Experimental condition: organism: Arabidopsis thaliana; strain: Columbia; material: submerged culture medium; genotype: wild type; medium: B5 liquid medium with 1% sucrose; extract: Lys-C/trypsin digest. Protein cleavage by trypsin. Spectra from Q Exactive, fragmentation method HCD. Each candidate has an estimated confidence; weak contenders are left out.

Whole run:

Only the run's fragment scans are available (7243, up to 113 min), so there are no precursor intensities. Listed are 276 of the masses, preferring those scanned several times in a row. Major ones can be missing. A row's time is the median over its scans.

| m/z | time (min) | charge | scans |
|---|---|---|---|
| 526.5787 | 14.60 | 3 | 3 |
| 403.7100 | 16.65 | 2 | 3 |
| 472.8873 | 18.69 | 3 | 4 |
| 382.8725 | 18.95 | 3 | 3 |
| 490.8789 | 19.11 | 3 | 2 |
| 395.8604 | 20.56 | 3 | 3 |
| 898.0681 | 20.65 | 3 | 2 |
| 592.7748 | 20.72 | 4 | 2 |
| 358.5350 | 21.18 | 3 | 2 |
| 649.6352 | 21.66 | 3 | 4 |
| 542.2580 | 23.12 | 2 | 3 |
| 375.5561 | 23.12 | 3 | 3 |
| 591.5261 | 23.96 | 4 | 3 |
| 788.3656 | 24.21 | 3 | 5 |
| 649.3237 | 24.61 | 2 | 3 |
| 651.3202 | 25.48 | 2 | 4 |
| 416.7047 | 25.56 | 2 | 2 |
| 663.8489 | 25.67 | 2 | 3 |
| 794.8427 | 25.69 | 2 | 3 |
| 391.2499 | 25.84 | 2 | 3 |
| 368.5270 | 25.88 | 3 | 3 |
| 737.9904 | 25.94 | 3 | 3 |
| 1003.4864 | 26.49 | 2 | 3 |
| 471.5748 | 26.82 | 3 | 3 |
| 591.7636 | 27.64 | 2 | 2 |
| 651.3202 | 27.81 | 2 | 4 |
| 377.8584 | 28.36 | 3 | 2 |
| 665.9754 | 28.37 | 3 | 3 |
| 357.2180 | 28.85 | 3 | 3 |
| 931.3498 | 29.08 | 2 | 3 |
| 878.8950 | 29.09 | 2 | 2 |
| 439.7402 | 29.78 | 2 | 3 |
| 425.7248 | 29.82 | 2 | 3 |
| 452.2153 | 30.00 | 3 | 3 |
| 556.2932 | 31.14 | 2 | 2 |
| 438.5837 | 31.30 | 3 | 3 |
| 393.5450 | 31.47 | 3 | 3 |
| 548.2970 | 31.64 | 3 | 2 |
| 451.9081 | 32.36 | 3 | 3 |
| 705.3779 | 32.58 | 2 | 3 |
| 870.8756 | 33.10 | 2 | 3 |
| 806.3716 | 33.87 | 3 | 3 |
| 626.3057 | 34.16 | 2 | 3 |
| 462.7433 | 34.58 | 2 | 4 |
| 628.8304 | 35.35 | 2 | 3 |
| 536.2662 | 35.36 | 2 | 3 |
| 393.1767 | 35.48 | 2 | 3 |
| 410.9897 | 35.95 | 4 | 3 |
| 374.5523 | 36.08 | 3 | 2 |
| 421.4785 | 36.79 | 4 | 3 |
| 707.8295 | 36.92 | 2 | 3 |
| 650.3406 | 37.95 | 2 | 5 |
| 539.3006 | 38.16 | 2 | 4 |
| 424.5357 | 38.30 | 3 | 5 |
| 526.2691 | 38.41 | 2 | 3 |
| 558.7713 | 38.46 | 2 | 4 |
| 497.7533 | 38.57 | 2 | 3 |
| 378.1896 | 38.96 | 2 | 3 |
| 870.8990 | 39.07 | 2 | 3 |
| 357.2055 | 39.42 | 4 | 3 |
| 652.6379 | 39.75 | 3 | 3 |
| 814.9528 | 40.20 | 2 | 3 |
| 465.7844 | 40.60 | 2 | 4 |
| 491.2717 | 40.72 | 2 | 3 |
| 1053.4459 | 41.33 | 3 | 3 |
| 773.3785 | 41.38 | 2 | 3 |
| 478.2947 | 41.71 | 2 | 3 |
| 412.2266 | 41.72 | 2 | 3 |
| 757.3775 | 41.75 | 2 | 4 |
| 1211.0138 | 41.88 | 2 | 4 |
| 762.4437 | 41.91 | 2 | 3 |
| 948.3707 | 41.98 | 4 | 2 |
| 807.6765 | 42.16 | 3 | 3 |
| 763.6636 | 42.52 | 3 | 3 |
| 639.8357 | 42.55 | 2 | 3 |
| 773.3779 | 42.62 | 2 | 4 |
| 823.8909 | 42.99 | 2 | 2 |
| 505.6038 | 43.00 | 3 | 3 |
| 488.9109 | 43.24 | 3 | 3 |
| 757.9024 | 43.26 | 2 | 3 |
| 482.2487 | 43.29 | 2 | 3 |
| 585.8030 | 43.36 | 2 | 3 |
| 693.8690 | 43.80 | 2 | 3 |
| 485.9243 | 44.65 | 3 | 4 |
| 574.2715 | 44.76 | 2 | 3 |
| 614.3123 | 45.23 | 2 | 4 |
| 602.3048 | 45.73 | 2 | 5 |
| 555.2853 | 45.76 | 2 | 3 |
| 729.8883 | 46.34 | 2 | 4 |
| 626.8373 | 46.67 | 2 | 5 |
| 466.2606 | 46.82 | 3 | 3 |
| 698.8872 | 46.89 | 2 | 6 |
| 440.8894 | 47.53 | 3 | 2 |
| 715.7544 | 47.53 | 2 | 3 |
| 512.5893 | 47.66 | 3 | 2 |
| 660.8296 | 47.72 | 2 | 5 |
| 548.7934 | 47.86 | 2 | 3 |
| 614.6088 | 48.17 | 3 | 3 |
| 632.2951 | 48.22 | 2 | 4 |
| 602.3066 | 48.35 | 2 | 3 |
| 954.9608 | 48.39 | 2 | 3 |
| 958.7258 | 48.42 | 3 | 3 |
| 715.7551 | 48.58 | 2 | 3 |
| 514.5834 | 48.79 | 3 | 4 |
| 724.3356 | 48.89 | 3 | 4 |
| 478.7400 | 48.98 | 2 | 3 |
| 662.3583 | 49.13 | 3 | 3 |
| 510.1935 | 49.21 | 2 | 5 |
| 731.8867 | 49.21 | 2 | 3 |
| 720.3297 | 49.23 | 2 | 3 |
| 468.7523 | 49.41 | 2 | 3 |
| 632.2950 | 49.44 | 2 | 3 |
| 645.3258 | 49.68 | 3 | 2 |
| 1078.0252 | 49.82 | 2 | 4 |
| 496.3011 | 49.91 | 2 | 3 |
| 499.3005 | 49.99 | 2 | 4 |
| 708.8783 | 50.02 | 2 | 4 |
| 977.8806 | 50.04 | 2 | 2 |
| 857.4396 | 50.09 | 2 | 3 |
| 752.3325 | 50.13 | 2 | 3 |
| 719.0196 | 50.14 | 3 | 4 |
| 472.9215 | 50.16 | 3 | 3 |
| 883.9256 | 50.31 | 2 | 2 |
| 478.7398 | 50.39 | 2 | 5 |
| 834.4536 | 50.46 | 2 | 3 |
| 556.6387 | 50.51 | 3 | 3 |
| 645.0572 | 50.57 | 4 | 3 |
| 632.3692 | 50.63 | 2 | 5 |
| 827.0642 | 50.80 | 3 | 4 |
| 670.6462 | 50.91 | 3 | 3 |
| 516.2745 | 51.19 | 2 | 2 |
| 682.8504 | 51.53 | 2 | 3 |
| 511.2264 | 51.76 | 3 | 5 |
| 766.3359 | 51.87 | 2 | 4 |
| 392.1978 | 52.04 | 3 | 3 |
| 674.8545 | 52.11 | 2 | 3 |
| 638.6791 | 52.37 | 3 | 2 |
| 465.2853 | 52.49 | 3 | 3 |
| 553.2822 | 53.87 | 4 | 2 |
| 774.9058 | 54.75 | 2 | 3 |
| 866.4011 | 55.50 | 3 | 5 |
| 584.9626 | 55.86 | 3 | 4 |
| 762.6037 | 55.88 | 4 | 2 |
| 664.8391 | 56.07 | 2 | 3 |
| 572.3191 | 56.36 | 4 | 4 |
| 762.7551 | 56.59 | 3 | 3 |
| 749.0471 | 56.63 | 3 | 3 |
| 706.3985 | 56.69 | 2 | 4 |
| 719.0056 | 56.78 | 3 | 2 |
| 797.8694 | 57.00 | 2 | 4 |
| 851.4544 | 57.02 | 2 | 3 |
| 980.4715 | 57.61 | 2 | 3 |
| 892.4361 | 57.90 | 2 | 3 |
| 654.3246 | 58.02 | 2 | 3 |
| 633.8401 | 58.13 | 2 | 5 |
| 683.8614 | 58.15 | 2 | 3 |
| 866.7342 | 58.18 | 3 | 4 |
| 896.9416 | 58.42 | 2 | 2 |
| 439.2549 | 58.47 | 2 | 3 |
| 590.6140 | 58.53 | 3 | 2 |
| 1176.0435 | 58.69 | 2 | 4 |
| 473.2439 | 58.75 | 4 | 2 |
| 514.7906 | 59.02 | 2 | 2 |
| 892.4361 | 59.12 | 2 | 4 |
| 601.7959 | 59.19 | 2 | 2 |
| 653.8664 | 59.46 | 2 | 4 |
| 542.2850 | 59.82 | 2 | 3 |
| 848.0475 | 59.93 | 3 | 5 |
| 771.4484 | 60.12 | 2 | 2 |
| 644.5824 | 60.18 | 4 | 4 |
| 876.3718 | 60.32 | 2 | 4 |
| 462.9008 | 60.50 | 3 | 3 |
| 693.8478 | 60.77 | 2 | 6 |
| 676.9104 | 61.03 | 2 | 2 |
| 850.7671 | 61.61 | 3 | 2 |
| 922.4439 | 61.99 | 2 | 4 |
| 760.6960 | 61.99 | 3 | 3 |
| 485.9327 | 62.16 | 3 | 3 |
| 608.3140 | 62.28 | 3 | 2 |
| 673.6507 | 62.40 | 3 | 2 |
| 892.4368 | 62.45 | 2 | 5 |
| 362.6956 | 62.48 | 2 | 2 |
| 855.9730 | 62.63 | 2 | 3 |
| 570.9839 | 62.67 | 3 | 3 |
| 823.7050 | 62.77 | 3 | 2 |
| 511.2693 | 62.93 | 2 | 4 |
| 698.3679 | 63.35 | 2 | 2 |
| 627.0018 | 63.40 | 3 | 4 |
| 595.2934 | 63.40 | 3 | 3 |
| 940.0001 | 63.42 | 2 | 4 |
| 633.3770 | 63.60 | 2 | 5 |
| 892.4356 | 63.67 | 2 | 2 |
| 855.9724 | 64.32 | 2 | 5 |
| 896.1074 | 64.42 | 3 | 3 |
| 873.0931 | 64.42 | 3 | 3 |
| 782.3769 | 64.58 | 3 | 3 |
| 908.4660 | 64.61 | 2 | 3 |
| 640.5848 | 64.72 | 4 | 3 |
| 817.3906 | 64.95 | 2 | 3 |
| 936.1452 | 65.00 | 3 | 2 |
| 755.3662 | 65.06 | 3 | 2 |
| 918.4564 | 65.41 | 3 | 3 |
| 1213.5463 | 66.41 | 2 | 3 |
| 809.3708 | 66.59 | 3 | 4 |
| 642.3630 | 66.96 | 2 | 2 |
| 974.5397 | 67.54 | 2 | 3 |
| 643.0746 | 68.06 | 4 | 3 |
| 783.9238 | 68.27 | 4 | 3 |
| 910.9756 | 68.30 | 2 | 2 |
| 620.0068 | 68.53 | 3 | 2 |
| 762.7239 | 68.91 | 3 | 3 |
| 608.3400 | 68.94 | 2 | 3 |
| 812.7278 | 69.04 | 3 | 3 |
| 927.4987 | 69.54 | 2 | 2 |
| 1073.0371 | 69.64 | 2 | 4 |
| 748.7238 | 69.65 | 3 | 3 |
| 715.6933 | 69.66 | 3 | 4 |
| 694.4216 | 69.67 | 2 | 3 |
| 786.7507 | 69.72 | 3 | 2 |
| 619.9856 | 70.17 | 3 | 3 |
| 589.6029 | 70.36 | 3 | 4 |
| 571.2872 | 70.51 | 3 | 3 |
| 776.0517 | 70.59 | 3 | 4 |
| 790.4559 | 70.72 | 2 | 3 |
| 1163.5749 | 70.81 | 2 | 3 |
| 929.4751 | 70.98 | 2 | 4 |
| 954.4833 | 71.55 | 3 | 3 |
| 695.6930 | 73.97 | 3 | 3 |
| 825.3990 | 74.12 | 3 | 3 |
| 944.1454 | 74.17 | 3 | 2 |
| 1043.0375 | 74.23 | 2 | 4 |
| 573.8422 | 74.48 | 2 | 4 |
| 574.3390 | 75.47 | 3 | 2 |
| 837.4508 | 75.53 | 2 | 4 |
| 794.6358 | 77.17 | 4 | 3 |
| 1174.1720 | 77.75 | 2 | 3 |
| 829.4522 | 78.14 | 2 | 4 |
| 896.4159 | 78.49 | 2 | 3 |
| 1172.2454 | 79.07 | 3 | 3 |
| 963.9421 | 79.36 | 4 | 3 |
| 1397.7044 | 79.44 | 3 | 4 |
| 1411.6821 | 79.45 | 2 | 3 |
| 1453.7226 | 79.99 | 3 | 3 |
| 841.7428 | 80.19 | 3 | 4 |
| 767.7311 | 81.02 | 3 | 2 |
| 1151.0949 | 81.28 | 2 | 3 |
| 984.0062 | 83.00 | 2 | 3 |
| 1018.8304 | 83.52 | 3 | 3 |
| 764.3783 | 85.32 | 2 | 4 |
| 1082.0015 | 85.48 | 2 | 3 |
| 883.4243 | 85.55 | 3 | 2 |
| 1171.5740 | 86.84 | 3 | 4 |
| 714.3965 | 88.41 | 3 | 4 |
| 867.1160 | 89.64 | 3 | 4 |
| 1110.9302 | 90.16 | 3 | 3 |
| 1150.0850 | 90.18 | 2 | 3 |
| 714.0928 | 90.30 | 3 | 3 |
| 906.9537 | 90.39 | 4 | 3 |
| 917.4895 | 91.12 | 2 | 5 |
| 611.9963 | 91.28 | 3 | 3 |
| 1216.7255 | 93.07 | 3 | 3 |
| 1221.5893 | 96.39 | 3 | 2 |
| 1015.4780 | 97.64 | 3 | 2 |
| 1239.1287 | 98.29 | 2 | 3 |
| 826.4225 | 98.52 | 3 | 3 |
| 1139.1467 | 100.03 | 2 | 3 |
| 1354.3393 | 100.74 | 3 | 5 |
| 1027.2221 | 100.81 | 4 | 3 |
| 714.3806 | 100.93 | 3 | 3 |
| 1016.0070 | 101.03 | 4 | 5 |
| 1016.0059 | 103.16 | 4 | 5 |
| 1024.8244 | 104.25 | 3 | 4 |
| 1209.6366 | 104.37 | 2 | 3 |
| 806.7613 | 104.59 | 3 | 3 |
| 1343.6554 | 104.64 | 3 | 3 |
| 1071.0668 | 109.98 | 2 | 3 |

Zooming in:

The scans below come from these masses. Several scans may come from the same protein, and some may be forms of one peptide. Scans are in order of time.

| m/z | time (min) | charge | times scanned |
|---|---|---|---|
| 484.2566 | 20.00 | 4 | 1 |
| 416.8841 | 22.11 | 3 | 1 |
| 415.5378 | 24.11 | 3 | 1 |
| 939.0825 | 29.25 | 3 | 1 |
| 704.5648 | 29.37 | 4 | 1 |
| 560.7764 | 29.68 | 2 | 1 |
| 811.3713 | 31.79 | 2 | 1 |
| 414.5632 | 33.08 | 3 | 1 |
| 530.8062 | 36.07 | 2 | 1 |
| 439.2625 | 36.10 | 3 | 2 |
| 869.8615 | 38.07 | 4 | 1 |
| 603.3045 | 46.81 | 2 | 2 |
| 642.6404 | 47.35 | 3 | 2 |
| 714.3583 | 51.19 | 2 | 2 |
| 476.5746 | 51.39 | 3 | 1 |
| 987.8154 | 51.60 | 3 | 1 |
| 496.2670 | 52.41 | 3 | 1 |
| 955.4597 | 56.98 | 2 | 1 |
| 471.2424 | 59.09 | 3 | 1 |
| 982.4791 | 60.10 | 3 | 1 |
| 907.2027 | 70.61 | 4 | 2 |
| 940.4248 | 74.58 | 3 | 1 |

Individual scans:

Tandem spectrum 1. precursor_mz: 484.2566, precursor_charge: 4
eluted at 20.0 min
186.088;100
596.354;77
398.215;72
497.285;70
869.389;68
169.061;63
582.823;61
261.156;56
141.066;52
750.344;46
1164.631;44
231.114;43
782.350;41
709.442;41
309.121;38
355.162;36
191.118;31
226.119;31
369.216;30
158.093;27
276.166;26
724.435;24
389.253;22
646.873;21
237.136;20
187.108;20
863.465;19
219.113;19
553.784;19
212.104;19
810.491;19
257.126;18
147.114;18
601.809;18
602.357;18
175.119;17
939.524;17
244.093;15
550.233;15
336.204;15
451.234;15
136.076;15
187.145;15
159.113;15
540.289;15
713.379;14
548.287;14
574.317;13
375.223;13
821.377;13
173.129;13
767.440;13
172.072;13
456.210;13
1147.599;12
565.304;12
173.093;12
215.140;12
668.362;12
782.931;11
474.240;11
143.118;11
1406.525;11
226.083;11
Peak identities:
- y1, 147.114
- y2, 261.156
- y3, 398.215
- y4, 497.285
- y5, 596.354
- y6, 709.442
- y7, 810.491
- y8, 939.524
- y10, 1164.631
- y10++, 582.823
- y11++, 646.873
- b2, 186.088
- b3, 257.126
- y10-NH3++, 574.317
- b2-NH3, 169.061
- a2, 158.093
- int NG, 172.072
- int TL-CO, 187.145
- int TL, 215.140
- int PQ, 226.119
- int VH, 237.136
- int VVH, 336.204
- int PQE, 355.162
- int PQET, 456.210
- int PQETLV, 668.362
ID: ANANGDVKPQETLVVHNK - confident, 99%
From: Pathogenesis-related protein 1 (At2g19990, A0A178VRT6, Arabidopsis thaliana)

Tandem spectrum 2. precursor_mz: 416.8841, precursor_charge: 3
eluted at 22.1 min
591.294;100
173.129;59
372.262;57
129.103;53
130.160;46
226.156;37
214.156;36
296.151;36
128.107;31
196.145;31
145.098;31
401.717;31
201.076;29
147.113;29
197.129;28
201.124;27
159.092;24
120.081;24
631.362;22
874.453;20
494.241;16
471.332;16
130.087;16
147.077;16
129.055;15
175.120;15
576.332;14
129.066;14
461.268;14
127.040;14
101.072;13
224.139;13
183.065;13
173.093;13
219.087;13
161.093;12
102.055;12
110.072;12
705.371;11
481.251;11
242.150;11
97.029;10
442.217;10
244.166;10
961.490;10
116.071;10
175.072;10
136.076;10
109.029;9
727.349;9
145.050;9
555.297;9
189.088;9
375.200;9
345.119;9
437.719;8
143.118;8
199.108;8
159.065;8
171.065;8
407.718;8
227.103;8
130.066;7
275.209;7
Peak identities:
- y1, 147.113
- y2, 275.209
- y3, 372.262
- y4, 471.332
- y5, 631.362
- y8, 961.490
- y8++, 481.251
- b2, 201.124
- y1-H2O, 129.103
- y1-NH3, 130.087
- a2, 173.129
- imm W, 159.092
ID: VTSSGWC(cam)VPKK - confident, 99%
From: Glucan endo-1,3-beta-glucosidase 7 (At4g34480, Q9M069, Arabidopsis thaliana)

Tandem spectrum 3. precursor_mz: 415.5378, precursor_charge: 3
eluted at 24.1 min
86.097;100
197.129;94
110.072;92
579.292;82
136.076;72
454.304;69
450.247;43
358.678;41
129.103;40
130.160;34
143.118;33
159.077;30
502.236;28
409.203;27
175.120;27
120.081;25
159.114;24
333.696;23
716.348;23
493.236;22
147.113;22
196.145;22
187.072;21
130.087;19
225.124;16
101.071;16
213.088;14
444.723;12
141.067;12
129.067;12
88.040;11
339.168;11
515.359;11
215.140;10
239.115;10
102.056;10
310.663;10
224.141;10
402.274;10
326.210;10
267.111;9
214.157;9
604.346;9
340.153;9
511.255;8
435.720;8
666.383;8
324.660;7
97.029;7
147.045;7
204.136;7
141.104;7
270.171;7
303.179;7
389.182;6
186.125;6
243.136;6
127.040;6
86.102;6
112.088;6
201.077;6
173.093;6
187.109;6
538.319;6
Peak identities:
- y1, 175.120
- y2, 303.179
- y3, 450.247
- y4, 579.292
- y5, 716.348
- y5++, 358.678
- y6++, 409.203
- y7++, 444.723
- y8++, 502.236
- y7-H2O++, 435.720
- b2-H2O, 224.141
- b2-NH3, 225.124
- b3-H2O, 339.168
- b3-NH3, 340.153
- b5-H2O, 511.255
- b6-H2O++, 324.660
- b7-H2O++, 389.182
- a1, 101.071
- a2, 214.157
- int DA-CO, 159.077
- int AT, 173.093
- int DA, 187.072
- int TH, 239.115
- int HE, 267.111
- imm L/I, 86.097
- imm D, 88.040
- imm E, 102.056
- imm H, 110.072
- imm R-NH3, 112.088
- imm F, 120.081
ID: QLDATHEFQR - confident, 99%
From: Major capsid protein (PSPTO_3407, Q87ZL7, Pseudomonas syringae)

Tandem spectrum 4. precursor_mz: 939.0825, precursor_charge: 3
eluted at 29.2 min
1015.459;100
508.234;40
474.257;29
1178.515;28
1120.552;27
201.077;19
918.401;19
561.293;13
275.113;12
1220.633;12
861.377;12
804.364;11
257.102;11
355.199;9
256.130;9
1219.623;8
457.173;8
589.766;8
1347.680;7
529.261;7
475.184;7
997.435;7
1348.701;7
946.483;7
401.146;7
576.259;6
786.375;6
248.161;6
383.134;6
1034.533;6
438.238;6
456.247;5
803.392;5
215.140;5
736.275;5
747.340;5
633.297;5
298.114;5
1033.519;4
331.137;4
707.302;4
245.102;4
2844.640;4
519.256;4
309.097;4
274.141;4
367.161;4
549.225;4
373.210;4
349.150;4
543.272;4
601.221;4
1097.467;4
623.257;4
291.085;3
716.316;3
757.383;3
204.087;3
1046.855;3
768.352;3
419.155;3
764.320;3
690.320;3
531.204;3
Peak identities:
- y7, 519.256
- y9, 633.297
- y10, 690.320
- y11, 747.340
- y12, 804.364
- y13, 861.377
- y14, 918.401
- y15, 1015.459
- y15++, 508.234
- y16, 1178.515
- y16++, 589.766
- b3, 274.141
- b4, 373.210
- b5, 474.257
- b6, 561.293
- b8, 803.392
- b3-H2O, 256.130
- b4-H2O, 355.199
- b5-H2O, 456.247
- b8-NH3, 786.375
- int PSYNNC(cam), 736.275
ID: TATVTSQNPSYNNC(cam)VYPGGGGGGGGGGGGSK - fairly confident, 90%
From: Glucan endo-1,3-beta-glucosidase 7 (At4g34480, Q9M069, Arabidopsis thaliana)

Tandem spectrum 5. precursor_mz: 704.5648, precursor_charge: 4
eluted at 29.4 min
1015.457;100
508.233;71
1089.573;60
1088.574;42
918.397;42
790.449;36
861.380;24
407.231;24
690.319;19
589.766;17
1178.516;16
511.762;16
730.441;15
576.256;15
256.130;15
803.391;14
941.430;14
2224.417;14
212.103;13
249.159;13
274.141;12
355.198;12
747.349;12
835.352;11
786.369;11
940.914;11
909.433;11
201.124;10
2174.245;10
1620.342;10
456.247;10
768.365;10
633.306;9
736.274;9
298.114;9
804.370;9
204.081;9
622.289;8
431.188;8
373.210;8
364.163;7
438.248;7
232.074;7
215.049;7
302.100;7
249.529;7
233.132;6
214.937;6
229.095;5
Same neutral mass as scan 4, at another charge and at about the same time. Shared peaks include scan 4's y11, y12, y13, y14, y15, y15++, y16 and y16++.
Peak identities:
- y9, 633.306
- y10, 690.319
- y11, 747.349
- y12, 804.370
- y13, 861.380
- y13++, 431.188
- y14, 918.397
- y15, 1015.457
- y15++, 508.233
- y16, 1178.516
- y16++, 589.766
- b3, 274.141
- b4, 373.210
- b8, 803.391
- b3-H2O, 256.130
- b4-H2O, 355.198
- b5-H2O, 456.247
- b8-NH3, 786.369
- int TV, 201.124
- int NP, 212.103
- int NN, 229.095
- int PSYNNC(cam), 736.274
ID: TATVTSQNPSYNNC(cam)VYPGGGGGGGGGGGGSK - fairly confident, 90%
From: Glucan endo-1,3-beta-glucosidase 7 (At4g34480, Q9M069, Arabidopsis thaliana)

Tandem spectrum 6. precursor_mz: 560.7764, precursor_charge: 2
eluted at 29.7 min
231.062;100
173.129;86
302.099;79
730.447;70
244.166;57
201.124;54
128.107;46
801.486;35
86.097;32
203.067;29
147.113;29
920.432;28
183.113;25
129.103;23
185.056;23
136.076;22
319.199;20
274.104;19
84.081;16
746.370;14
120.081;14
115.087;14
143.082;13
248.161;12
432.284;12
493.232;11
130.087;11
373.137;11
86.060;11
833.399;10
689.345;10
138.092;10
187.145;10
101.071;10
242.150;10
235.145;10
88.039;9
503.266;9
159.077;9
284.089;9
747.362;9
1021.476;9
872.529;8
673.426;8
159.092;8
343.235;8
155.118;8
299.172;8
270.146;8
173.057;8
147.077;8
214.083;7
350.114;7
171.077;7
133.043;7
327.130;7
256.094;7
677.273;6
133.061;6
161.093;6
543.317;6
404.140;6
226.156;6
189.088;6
Relative to scan 2, the neutral mass is about 128.09 Da lighter. Shared peaks include that scan's b2 and y1. Shifted by that mass: that scan's y3 to 244.166 (y2 here), y4 to 343.235 (y3 here), y5 to 503.266 (y4 here), y8 to 833.399 (y7 here).
Peak identities:
- y1, 147.113
- y2, 244.166
- y3, 343.235
- y4, 503.266
- y5, 689.345
- y6, 746.370
- y7, 833.399
- y8, 920.432
- y9, 1021.476
- b2, 201.124
- y1-H2O, 129.103
- y1-NH3, 130.087
- y2-H2O, 226.156
- b2-H2O, 183.113
- b3-H2O, 270.146
- a2, 173.129
- int GWC(cam), 404.140
- imm K-NH3, 84.081
- imm C(cam), 133.043
- imm W, 159.092
ID: VTSSGWC(cam)VPK - confident, 99%
From: Glucan endo-1,3-beta-glucosidase 7 (At4g34480, Q9M069, Arabidopsis thaliana)

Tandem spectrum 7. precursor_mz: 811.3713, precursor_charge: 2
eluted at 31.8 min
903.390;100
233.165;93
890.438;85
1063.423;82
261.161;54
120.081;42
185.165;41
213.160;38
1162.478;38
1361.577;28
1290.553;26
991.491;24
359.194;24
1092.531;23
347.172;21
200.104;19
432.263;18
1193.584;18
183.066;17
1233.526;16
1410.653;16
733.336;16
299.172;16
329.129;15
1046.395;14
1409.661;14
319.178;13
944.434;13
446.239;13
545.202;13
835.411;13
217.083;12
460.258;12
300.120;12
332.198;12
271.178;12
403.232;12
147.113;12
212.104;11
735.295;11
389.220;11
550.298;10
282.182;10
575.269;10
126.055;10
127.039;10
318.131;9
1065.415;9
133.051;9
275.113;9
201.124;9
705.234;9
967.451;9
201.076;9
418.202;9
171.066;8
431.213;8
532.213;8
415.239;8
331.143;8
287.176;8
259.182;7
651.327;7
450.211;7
Peak identities:
- y1, 147.113
- y3, 359.194
- y5, 575.269
- y6, 735.295
- y8, 903.390
- y9, 1063.423
- y9++, 532.213
- y11, 1233.526
- y12, 1290.553
- y13, 1361.577
- b2, 261.161
- b3, 332.198
- b4, 389.220
- b5, 460.258
- y9-NH3, 1046.395
- a2, 233.165
- a5, 432.263
- int AGA, 200.104
- int SE, 217.083
- int AGAV, 299.172
- int C(cam)PA, 329.129
- int AVC(cam), 331.143
- int PAC(cam)SE, 545.202
- imm F, 120.081
ID: FIAGAVC(cam)PAC(cam)SEPDK - confident, 99%
From: Uncharacterized protein (PSPTO_0143, Q88B76, Pseudomonas syringae)
Probable co-eluting peptide: VLSETTTPNEFNAAK (2+), giving b2 213.160, y4 403.232, y5 550.298, y8 890.438, y9 991.491, y10 1092.531, y11 1193.584, y13 1409.661

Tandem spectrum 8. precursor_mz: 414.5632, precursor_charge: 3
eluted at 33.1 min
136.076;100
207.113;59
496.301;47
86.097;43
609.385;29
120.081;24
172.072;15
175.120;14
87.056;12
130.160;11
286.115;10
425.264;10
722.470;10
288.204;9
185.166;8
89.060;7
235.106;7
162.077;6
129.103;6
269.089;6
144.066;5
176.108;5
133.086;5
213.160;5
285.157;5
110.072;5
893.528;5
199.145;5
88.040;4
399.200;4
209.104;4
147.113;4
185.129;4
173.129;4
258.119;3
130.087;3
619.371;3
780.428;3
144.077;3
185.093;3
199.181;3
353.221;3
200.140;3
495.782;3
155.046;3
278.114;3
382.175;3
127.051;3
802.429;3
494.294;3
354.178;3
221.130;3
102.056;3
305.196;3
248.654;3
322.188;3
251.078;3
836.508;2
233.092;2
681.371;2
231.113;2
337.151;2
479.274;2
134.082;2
Peak identities:
- y1, 175.120
- y2, 288.204
- y3, 425.264
- y4, 496.301
- y4++, 248.654
- y5, 609.385
- y5++, 305.196
- y6, 722.470
- y7, 836.508
- y8, 893.528
- b2, 235.106
- y4-NH3, 479.274
- y6-NH3++, 353.221
- y9-NH3++, 495.782
- a2, 207.113
- int NG-CO, 144.077
- int NG, 172.072
- int IA, 185.129
- int AH, 209.104
- int YN, 278.114
- int GNL, 285.157
- int NGN, 286.115
- int IAH, 322.188
- int NGNL, 399.200
- imm L/I, 86.097
- imm N, 87.056
- imm H, 110.072
- imm Y, 136.076
ID: AYNGNLIAHLR - confident, 99%
From: Glucan endo-1,3-beta-glucosidase 7 (At4g34480, Q9M069, Arabidopsis thaliana)

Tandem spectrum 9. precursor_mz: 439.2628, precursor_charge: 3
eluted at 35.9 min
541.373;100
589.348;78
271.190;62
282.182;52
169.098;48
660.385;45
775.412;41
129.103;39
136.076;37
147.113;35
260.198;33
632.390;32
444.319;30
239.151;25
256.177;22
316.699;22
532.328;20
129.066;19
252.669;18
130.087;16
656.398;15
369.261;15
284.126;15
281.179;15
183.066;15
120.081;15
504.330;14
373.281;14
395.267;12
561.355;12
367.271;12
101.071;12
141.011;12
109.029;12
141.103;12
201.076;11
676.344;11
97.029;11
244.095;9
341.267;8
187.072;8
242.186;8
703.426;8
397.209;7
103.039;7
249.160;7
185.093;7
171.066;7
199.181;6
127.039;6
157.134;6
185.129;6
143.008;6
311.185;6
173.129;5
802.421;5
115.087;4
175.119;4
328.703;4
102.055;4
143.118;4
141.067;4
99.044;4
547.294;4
Peak identities:
- y1, 147.113
- y2, 260.198
- y3, 373.281
- y4, 444.319
- y5, 541.373
- y5++, 271.190
- y6, 656.398
- y6++, 328.703
- b2, 256.177
- b3, 369.261
- b4, 532.328
- b5, 589.348
- b6, 660.385
- b7, 775.412
- y1-H2O, 129.103
- y1-NH3, 130.087
- y2-H2O, 242.186
- b2-NH3, 239.151
- a3, 341.267
- a4, 504.330
- a5, 561.355
- a6, 632.390
- int GA-CO, 101.071
- int GA, 129.066
- int PA-CO, 141.103
- int AI-CO, 157.134
- int PA, 169.098
- int AI, 185.129
- int AD, 187.072
- int GAD, 244.095
- int PAI, 282.182
- int ADP, 284.126
- int PAII, 395.267
- int DPAI, 397.209
- imm Y, 136.076
ID: VRLYGADPAIIK - confident, 99%
From: Glucan endo-1,3-beta-glucosidase 7 (At4g34480, Q9M069, Arabidopsis thaliana)

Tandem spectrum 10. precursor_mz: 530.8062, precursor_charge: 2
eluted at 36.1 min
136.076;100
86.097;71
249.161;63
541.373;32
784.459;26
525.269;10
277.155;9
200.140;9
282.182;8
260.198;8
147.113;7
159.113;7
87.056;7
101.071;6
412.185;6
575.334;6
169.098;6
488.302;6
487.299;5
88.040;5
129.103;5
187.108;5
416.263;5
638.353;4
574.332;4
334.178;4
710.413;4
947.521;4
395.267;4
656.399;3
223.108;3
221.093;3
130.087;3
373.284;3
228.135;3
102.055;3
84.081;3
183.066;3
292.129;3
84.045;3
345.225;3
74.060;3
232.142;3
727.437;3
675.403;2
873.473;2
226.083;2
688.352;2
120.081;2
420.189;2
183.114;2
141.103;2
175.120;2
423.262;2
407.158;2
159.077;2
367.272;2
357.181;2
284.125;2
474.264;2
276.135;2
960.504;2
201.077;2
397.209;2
Compared with scan 9, this peptide measures about 255.17 Da lighter. Recurring here: that scan's y1, y2, y3, y5 and y6. Shifted by that mass: scan 9's b4 to 277.155 (b2 here), b5 to 334.178 (b3 here).
Peak identities:
- y1, 147.113
- y2, 260.198
- y3, 373.284
- y5, 541.373
- y6, 656.399
- y7, 727.437
- y8, 784.459
- y9, 947.521
- y9++, 474.264
- b2, 277.155
- b3, 334.178
- y1-H2O, 129.103
- y1-NH3, 130.087
- y7-NH3, 710.413
- a2, 249.161
- int PA-CO, 141.103
- int PA, 169.098
- int YG, 221.093
- int PAI, 282.182
- int ADP, 284.125
- int YGA, 292.129
- int PAII, 395.267
- int DPAI, 397.209
- int YGAD, 407.158
- imm K-NH3, 84.081
- imm L/I, 86.097
- imm D, 88.040
- imm Y, 136.076
ID: LYGADPAIIK - confident, 99%
From: Glucan endo-1,3-beta-glucosidase 7 (At4g34480, Q9M069, Arabidopsis thaliana)

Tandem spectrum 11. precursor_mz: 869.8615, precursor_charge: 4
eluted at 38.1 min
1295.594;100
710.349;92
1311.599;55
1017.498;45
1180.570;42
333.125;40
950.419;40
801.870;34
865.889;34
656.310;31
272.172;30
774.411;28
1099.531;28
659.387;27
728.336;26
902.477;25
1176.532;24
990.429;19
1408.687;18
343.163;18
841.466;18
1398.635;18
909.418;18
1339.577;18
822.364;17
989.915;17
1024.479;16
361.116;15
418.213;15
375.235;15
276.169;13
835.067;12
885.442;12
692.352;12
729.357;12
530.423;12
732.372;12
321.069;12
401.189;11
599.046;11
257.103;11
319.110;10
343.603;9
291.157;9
Peak identities:
- y6, 710.349
- y9, 1099.531
- y11, 1311.599
- y11++, 656.310
- y12, 1398.635
- y13++, 728.336
- y14++, 801.870
- y16++, 865.889
- y17++, 909.418
- b3, 319.110
- b7, 822.364
- b8, 950.419
- b10, 1176.532
- b11, 1339.577
- y6-H2O, 692.352
- int C(cam)C(cam), 321.069
ID: SAC(cam)EAFRQPEYC(cam)C(cam)SGAFGSPDTC(cam)KPSTYSR - fairly confident, 90%
From: Pathogenesis-related thaumatin superfamily protein (At1g20030, A0A654EBE0, Arabidopsis thaliana)

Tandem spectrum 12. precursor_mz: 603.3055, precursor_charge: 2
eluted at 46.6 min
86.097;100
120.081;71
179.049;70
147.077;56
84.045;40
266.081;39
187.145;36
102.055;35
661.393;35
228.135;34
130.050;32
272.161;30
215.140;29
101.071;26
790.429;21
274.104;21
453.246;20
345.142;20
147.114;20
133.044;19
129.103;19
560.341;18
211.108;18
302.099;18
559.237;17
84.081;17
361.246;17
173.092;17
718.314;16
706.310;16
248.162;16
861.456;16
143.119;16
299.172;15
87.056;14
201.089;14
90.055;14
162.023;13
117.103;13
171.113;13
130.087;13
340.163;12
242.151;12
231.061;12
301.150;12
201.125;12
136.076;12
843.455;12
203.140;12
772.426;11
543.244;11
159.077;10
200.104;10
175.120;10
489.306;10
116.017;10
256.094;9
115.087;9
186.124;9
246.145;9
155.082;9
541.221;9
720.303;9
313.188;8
Peak identities: none made
ID: unidentified

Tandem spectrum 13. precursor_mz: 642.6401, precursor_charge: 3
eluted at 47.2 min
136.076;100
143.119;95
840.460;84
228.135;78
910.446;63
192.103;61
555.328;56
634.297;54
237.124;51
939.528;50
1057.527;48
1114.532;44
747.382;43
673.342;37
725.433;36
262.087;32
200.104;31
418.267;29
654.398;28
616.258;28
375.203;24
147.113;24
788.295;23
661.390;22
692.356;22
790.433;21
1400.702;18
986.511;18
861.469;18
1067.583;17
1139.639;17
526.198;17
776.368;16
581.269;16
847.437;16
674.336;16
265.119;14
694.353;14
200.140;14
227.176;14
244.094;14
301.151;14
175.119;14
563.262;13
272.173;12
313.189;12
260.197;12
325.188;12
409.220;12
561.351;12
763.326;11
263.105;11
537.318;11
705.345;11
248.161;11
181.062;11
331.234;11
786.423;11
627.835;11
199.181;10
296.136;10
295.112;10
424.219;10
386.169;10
Peak identities:
- y1, 147.113
- y2, 260.197
- y3, 331.234
- y4, 418.267
- y5, 555.328
- y6, 654.398
- y7, 725.433
- y8, 840.460
- y9, 939.528
- y10, 1067.583
- b2, 265.119
- b4, 526.198
- b6, 788.295
- y5-H2O, 537.318
- y13-NH3++, 692.356
- a2, 237.124
- int HSA, 296.136
- int HSAL, 409.220
- imm Y, 136.076
ID: YTNM(ox)FDAQVDAVHSALK - confident, 99%
From: Glucan endo-1,3-beta-glucosidase 7 (At4g34480, Q9M069, Arabidopsis thaliana)

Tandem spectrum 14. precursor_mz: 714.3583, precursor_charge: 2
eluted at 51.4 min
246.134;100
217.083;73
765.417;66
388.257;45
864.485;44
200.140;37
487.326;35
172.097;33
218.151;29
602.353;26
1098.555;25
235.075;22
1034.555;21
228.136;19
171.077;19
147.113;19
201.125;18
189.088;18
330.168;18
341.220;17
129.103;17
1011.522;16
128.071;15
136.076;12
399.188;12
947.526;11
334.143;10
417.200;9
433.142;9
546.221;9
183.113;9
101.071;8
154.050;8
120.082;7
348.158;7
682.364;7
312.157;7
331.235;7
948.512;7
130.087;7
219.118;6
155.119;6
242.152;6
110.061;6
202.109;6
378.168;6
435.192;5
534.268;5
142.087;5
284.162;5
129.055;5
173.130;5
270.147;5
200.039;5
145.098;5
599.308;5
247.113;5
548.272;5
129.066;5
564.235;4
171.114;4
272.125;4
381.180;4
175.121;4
Peak identities:
- y1, 147.113
- y2, 218.151
- y3, 331.235
- y4, 388.257
- y5, 487.326
- y6, 602.353
- y7, 765.417
- y8, 864.485
- y9, 1011.522
- y10, 1098.555
- b2, 217.083
- b3, 330.168
- b4, 417.200
- b5, 564.235
- y1-H2O, 129.103
- y1-NH3, 130.087
- y2-H2O, 200.140
- y2-NH3, 201.125
- y9-CH4SO, 947.526
- y10-CH4SO, 1034.555
- b3-H2O, 312.157
- b4-H2O, 399.188
- b5-H2O, 546.221
- b6-CH4SO, 599.308
- a2, 189.088
- p-CH4SO++, 682.364
- int GL, 171.114
- int M(ox)V-CO, 219.118
- int SM(ox), 235.075
- int GLA, 242.152
- int M(ox)V, 247.113
- int DVG, 272.125
- int SM(ox)V, 334.143
- int VGLA, 341.220
- int LSM(ox), 348.158
- int VYD, 378.168
- int YDVG, 435.192
- imm Y, 136.076
ID: TDLSM(ox)VYDVGLAK - confident, 99%
From: Glucan endo-1,3-beta-glucosidase 7 (At4g34480, Q9M069, Arabidopsis thaliana)

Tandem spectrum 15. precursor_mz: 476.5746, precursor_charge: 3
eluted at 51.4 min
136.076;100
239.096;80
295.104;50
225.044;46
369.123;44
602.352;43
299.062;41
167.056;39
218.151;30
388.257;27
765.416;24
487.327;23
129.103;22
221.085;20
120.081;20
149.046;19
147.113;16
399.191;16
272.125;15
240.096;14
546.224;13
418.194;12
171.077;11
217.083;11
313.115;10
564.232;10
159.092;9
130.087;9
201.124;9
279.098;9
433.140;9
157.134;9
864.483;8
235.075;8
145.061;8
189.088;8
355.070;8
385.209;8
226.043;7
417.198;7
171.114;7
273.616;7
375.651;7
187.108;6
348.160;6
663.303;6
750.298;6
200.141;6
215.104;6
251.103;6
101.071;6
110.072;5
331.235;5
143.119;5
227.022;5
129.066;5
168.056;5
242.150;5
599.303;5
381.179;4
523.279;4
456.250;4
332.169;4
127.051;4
Same neutral mass as scan 14, at another charge and at about the same time. The peaks in common include scan 14's y1, y2, y3, y4, y5, y6, y7 and y8.
Peak identities:
- y1, 147.113
- y2, 218.151
- y3, 331.235
- y4, 388.257
- y5, 487.327
- y6, 602.352
- y7, 765.416
- y8, 864.483
- b2, 217.083
- b4, 417.198
- b5, 564.232
- b6, 663.303
- y1-H2O, 129.103
- y1-NH3, 130.087
- y2-H2O, 200.141
- y2-NH3, 201.124
- b4-H2O, 399.191
- b5-H2O, 546.224
- b6-CH4SO, 599.303
- a2, 189.088
- int GLA, 242.150
- int DVG, 272.125
- int LSM(ox), 348.160
- int DVGL, 385.209
- imm Y, 136.076
ID: TDLSM(ox)VYDVGLAK - confident, 99%
From: Glucan endo-1,3-beta-glucosidase 7 (At4g34480, Q9M069, Arabidopsis thaliana)

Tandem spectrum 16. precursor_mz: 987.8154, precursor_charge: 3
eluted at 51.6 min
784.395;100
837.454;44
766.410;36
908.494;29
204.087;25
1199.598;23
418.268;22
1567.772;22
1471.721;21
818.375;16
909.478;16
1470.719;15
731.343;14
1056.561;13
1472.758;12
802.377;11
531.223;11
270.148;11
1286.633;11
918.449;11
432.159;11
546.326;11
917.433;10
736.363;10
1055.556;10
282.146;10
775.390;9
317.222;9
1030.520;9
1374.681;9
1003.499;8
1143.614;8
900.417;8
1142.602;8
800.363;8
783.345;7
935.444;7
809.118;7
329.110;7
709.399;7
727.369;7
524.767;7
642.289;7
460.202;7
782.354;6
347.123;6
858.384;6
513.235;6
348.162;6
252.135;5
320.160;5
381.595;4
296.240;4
Peak identities:
- y3, 317.222
- y4, 418.268
- y5, 546.326
- y6, 709.399
- y7, 766.410
- y8, 837.454
- y9, 908.494
- y10, 1055.556
- y11, 1142.602
- y12, 1199.598
- y13, 1286.633
- y15, 1470.719
- y16, 1567.772
- y16++, 784.395
- b9, 935.444
- y16-H2O++, 775.390
- b3-H2O, 270.148
- b8-H2O, 818.375
- b9-H2O, 917.433
- b10-H2O, 1030.520
- int PPS, 282.146
- int GSSD, 347.123
- int M(ox)TV, 348.162
- int PPSSGS, 513.235
- y10 isotope, 1056.561
- y11 isotope, 1143.614
- y15 isotope, 1471.721
ID: VSTVNSM(ox)TVLGSSDPPSSGSFAAGYQTGLK - fairly confident, 90%
From: Glucan endo-1,3-beta-glucosidase 7 (At4g34480, Q9M069, Arabidopsis thaliana)

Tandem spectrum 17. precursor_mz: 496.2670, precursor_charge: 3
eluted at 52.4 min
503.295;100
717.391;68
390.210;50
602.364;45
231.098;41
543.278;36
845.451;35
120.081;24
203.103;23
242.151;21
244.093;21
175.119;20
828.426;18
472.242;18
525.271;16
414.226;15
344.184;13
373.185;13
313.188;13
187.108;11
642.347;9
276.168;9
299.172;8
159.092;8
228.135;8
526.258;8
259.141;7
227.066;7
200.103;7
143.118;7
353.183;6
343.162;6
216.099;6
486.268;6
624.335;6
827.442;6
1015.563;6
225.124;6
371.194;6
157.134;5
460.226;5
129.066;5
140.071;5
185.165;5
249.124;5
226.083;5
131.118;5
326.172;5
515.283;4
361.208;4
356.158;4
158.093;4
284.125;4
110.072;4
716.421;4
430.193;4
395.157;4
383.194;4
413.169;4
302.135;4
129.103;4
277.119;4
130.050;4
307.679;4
Peak identities:
- y1, 175.119
- y2, 276.168
- y3, 390.210
- y4, 503.295
- y5, 602.364
- y6, 717.391
- y7, 845.451
- y9, 1015.563
- b2, 231.098
- b3, 344.184
- b4, 472.242
- b5, 543.278
- b6, 642.347
- y1-NH3, 158.093
- y2-NH3, 259.141
- y3-NH3, 373.185
- y4-NH3, 486.268
- y7-H2O, 827.442
- y7-NH3, 828.426
- y7-H2O++, 414.226
- b3-H2O, 326.172
- b5-H2O, 525.271
- b6-H2O, 624.335
- a2, 203.103
- a5, 515.283
- int QA, 200.103
- int NT, 216.099
- int VQ, 228.135
- int LQ, 242.151
- int QD, 244.093
- int QAV, 299.172
- int LQA, 313.188
- int VQD, 343.162
- int ELQ-H2O, 353.183
- int ELQ, 371.194
ID: TELQAVQDVINTR - confident, 99%
From: Major capsid protein (PSPTO_3407, Q87ZL7, Pseudomonas syringae)

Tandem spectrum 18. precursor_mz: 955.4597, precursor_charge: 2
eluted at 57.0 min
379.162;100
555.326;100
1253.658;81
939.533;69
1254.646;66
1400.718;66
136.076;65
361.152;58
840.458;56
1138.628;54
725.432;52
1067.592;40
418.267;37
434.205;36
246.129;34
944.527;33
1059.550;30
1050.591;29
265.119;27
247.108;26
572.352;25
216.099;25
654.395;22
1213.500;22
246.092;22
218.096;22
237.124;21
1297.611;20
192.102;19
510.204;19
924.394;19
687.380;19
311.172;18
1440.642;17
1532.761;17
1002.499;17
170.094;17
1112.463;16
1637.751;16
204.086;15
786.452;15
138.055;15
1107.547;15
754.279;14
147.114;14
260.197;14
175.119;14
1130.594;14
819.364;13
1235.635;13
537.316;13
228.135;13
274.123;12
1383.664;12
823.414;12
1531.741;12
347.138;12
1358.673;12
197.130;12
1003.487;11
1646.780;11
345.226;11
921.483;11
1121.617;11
Compared with scan 13, this peptide measures about 15.99 Da lighter. The peaks in common include that scan's y2, y4, y5, y6, y7, y8, y9 and y10. Shifted by that mass: that scan's b4 to 510.204.
Peak identities:
- y1, 147.114
- y2, 260.197
- y4, 418.267
- y5, 555.326
- y6, 654.395
- y7, 725.432
- y8, 840.458
- y9, 939.533
- y10, 1067.592
- y11, 1138.628
- y12, 1253.658
- y13, 1400.718
- y15++, 823.414
- b2, 265.119
- b3, 379.162
- b4, 510.204
- y5-H2O, 537.316
- y12-H2O, 1235.635
- b2-H2O, 247.108
- b3-H2O, 361.152
- b6-H2O, 754.279
- a2, 237.124
- int TN, 216.099
- int NM-CO, 218.096
- int QV, 228.135
- int NM, 246.092
- int TNM, 347.138
- imm Y, 136.076
ID: YTNMFDAQVDAVHSALK - confident, 99%
From: Glucan endo-1,3-beta-glucosidase 7 (At4g34480, Q9M069, Arabidopsis thaliana)

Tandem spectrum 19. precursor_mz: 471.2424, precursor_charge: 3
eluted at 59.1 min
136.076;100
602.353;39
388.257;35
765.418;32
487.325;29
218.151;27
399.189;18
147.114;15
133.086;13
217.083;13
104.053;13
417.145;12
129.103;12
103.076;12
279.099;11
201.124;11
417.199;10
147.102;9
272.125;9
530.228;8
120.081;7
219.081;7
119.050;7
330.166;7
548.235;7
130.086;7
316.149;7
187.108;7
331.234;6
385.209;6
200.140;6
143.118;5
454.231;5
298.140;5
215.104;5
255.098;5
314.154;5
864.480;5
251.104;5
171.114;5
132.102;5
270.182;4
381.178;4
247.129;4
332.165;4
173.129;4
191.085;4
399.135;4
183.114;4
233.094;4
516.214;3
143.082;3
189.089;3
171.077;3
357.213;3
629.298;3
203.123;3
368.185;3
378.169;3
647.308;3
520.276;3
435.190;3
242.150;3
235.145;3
Relative to scan 15, this peptide measures about 16.00 Da lighter. Recurring here: scan 15's y1, y2, y3, y4, y5, y6, y7 and y8. Shifted by that mass: scan 15's b5 to 548.235, b6 to 647.308.
Peak identities:
- y1, 147.114
- y2, 218.151
- y3, 331.234
- y4, 388.257
- y5, 487.325
- y6, 602.353
- y7, 765.418
- y8, 864.480
- b2, 217.083
- b3, 330.166
- b4, 417.199
- b5, 548.235
- b6, 647.308
- y1-H2O, 129.103
- y1-NH3, 130.086
- y2-H2O, 200.140
- y2-NH3, 201.124
- b4-H2O, 399.189
- b5-H2O, 530.228
- b6-H2O, 629.298
- a2, 189.089
- int GL-CO, 143.118
- int GL, 171.114
- int DV-CO, 187.108
- int SM-CO, 191.085
- int DV, 215.104
- int SM, 219.081
- int GLA, 242.150
- int YD-CO, 251.104
- int VGL, 270.182
- int DVG, 272.125
- int YD, 279.099
- int DLS-H2O, 298.140
- int LSM-H2O, 314.154
- int DLS, 316.149
- int LSM, 332.165
- int VYD, 378.169
- int DVGL, 385.209
- int YDVG, 435.190
- imm M, 104.053
- imm Y, 136.076
ID: TDLSMVYDVGLAK - confident, 99%
From: Glucan endo-1,3-beta-glucosidase 7 (At4g34480, Q9M069, Arabidopsis thaliana)

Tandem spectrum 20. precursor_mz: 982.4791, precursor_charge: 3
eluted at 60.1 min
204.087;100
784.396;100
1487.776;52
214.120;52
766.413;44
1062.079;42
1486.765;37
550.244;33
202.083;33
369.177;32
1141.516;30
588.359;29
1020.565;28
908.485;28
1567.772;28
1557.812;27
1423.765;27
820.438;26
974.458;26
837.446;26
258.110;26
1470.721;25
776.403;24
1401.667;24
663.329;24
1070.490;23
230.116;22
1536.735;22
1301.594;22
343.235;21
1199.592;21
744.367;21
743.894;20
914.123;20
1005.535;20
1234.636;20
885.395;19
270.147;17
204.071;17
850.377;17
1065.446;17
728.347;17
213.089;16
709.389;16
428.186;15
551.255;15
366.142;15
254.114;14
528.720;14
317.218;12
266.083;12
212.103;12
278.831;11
Against scan 16, this peptide measures about 16.01 Da lighter. Shared peaks include that scan's y6, y7, y8, y9, y12, y15, y16 and y16++.
Peak identities:
- y3, 317.218
- y6, 709.389
- y7, 766.413
- y8, 837.446
- y9, 908.485
- y12, 1199.592
- y15, 1470.721
- y16, 1567.772
- y16++, 784.396
- b3-H2O, 270.147
- int PPSS, 369.177
ID: VSTVNSMTVLGSSDPPSSGSFAAGYQTGLK - fairly confident, 90%
From: Glucan endo-1,3-beta-glucosidase 7 (At4g34480, Q9M069, Arabidopsis thaliana)

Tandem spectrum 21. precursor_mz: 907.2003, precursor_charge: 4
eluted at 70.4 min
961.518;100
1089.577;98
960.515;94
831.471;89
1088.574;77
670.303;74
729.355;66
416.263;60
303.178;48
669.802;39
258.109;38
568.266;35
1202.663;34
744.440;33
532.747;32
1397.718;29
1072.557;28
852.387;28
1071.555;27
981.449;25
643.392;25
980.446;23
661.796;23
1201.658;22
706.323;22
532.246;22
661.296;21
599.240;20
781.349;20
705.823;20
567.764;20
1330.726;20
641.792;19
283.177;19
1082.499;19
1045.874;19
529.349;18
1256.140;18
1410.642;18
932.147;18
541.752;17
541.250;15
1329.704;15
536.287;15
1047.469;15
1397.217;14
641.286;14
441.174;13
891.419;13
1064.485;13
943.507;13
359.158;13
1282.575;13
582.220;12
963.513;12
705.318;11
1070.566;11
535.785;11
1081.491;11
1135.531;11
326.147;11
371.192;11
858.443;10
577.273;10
Peak identities:
- y7, 729.355
- y22++, 1256.140
- y25++, 1397.217
- y25++ isotope, 1397.718
ID: SMVGTPLM(ox)PGKPVDTYIFALYDENLKPGPSSER - tentative, 40%; alternatively SM(ox)VGTPLMPGKPVDTYIFALYDENLKPGPSSER - doubtful, 20%
The peaks do not settle the modification site.
From: Glucan endo-1,3-beta-glucosidase 7 (At4g34480, Q9M069, Arabidopsis thaliana), if the peptide is right

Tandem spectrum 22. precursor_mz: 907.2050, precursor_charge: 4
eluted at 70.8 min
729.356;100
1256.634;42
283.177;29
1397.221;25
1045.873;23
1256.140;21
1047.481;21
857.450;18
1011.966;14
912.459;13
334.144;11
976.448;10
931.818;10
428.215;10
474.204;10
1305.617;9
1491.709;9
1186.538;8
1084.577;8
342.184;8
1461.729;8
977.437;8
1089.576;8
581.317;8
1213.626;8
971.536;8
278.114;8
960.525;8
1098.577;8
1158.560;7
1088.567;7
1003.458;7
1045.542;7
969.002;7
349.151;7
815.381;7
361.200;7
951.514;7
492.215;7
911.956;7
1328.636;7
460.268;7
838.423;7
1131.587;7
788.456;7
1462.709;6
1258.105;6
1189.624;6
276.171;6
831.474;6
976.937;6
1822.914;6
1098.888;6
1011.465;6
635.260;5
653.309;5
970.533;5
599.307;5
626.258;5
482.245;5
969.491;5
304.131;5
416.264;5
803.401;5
Peak identities:
- y7, 729.356
- y8, 857.450
- y9, 970.533
- y10, 1084.577
- y11, 1213.626
- y12, 1328.636
- y13, 1491.709
- y15++, 838.423
- y16, 1822.914
- y16++, 911.956
- y22++, 1256.140
- y25++, 1397.221
- y25+++, 931.818
- y26++, 1462.709
- y28+++, 1045.542
- b3, 334.144
- b5, 492.215
- b5-CH4SO, 428.215
- b5-H2O, 474.204
- b8-H2O, 815.381
- int PGK, 283.177
- int PLM, 342.184
- y16++ isotope, 912.459
- y28+++ isotope, 1045.873
- y22++ isotope, 1256.634
ID: SM(ox)VGTPLMPGKPVDTYIFALYDENLKPGPSSER - fairly confident, 90%
From: Glucan endo-1,3-beta-glucosidase 7 (At4g34480, Q9M069, Arabidopsis thaliana)

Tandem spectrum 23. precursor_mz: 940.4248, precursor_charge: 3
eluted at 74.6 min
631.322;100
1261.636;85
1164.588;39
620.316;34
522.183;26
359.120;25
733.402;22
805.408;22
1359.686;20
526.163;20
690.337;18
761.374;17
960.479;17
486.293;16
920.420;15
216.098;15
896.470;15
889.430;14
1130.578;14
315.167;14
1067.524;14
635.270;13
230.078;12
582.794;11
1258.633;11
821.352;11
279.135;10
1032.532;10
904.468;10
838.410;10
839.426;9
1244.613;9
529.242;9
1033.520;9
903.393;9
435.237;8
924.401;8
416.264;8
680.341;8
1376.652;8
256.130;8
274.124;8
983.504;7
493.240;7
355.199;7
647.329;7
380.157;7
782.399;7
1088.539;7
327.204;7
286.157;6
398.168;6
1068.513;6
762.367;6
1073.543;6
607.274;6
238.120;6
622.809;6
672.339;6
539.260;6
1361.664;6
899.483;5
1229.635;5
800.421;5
Peak identities:
- y2, 279.135
- y3, 435.237
- y5, 620.316
- y6, 733.402
- y7, 896.470
- y9, 1067.524
- y10, 1164.588
- y10++, 582.794
- y11, 1261.636
- y11++, 631.322
- y12, 1376.652
- b2, 230.078
- b3, 359.120
- b4, 522.183
- b5, 635.270
- b6, 821.352
- b7, 920.420
- y11-NH3, 1244.613
- y11-NH3++, 622.809
- b7-NH3, 903.393
- a5, 607.274
- int IC(cam), 274.124
- int WV, 286.157
- int C(cam)SYD, 526.163
- int PPGNY, 529.242
ID: NDEYIWVIC(cam)SYDPPGNYIGQRPY - fairly confident, 90%
From: Pathogenesis-related protein 1 (At2g19990, A0A178VRT6, Arabidopsis thaliana)

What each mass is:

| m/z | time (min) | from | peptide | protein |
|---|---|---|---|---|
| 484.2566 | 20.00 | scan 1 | ANANGDVKPQETLVVHNK | Pathogenesis-related protein 1 (A0A178VRT6) |
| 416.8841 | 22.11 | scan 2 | VTSSGWC(cam)VPKK | At4g34480 |
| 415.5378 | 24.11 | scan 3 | QLDATHEFQR | Major capsid protein (Q87ZL7) |
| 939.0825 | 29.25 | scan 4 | TATVTSQNPSYNNC(cam)VYPGGGGGGGGGGGGSK | At4g34480 |
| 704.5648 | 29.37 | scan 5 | TATVTSQNPSYNNC(cam)VYPGGGGGGGGGGGGSK | At4g34480 |
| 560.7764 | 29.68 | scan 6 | VTSSGWC(cam)VPK | At4g34480 |
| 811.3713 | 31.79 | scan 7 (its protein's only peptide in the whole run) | FIAGAVC(cam)PAC(cam)SEPDK | Uncharacterized protein (Q88B76) (rests on one peptide) |
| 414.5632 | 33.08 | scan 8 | AYNGNLIAHLR | At4g34480 |
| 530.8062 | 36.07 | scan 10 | LYGADPAIIK | At4g34480 |
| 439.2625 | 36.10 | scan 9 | VRLYGADPAIIK | At4g34480 |
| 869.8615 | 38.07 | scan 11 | SAC(cam)EAFRQPEYC(cam)C(cam)SGAFGSPDTC(cam)KPSTYSR | Pathogenesis-related thaumatin superfamily protein (A0A654EBE0) |
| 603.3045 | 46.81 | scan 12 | unlabelled | - |
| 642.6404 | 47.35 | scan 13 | YTNM(ox)FDAQVDAVHSALK | At4g34480 |
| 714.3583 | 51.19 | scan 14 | TDLSM(ox)VYDVGLAK | At4g34480 |
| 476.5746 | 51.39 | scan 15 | TDLSM(ox)VYDVGLAK | At4g34480 |
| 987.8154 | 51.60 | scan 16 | VSTVNSM(ox)TVLGSSDPPSSGSFAAGYQTGLK | At4g34480 |
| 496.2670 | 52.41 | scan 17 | TELQAVQDVINTR | Major capsid protein (Q87ZL7) |
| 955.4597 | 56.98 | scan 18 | YTNMFDAQVDAVHSALK | At4g34480 |
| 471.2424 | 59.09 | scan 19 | TDLSMVYDVGLAK | At4g34480 |
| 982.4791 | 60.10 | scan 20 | VSTVNSMTVLGSSDPPSSGSFAAGYQTGLK | At4g34480 |
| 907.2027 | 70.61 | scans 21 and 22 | SM(ox)VGTPLMPGKPVDTYIFALYDENLKPGPSSER | At4g34480 |
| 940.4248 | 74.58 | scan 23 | NDEYIWVIC(cam)SYDPPGNYIGQRPY | Pathogenesis-related protein 1 (A0A178VRT6) |

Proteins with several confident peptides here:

- Scans 1 and 23: 2 peptides of Pathogenesis-related protein 1 (At2g19990, A0A178VRT6, Arabidopsis thaliana). These scans cover residues 34-51 and 154-176 of its 176 residues.
- Scans 2, 4, 5, 6, 8, 9, 10, 13, 14, 15, 16, 18, 19, 20 and 22: 10 peptides of Glucan endo-1,3-beta-glucosidase 7 (At4g34480, Q9M069, Arabidopsis thaliana). These scans cover residues 55-66, 154-183, 235-251, 285-328, 335-347, 359-369 and 432-462 of its 504 residues. Scan 21 may belong here too.
- Scans 3 and 17: 2 peptides of Major capsid protein (PSPTO_3407, Q87ZL7, Pseudomonas syringae). These scans cover residues 107-119 and 126-135 of its 331 residues.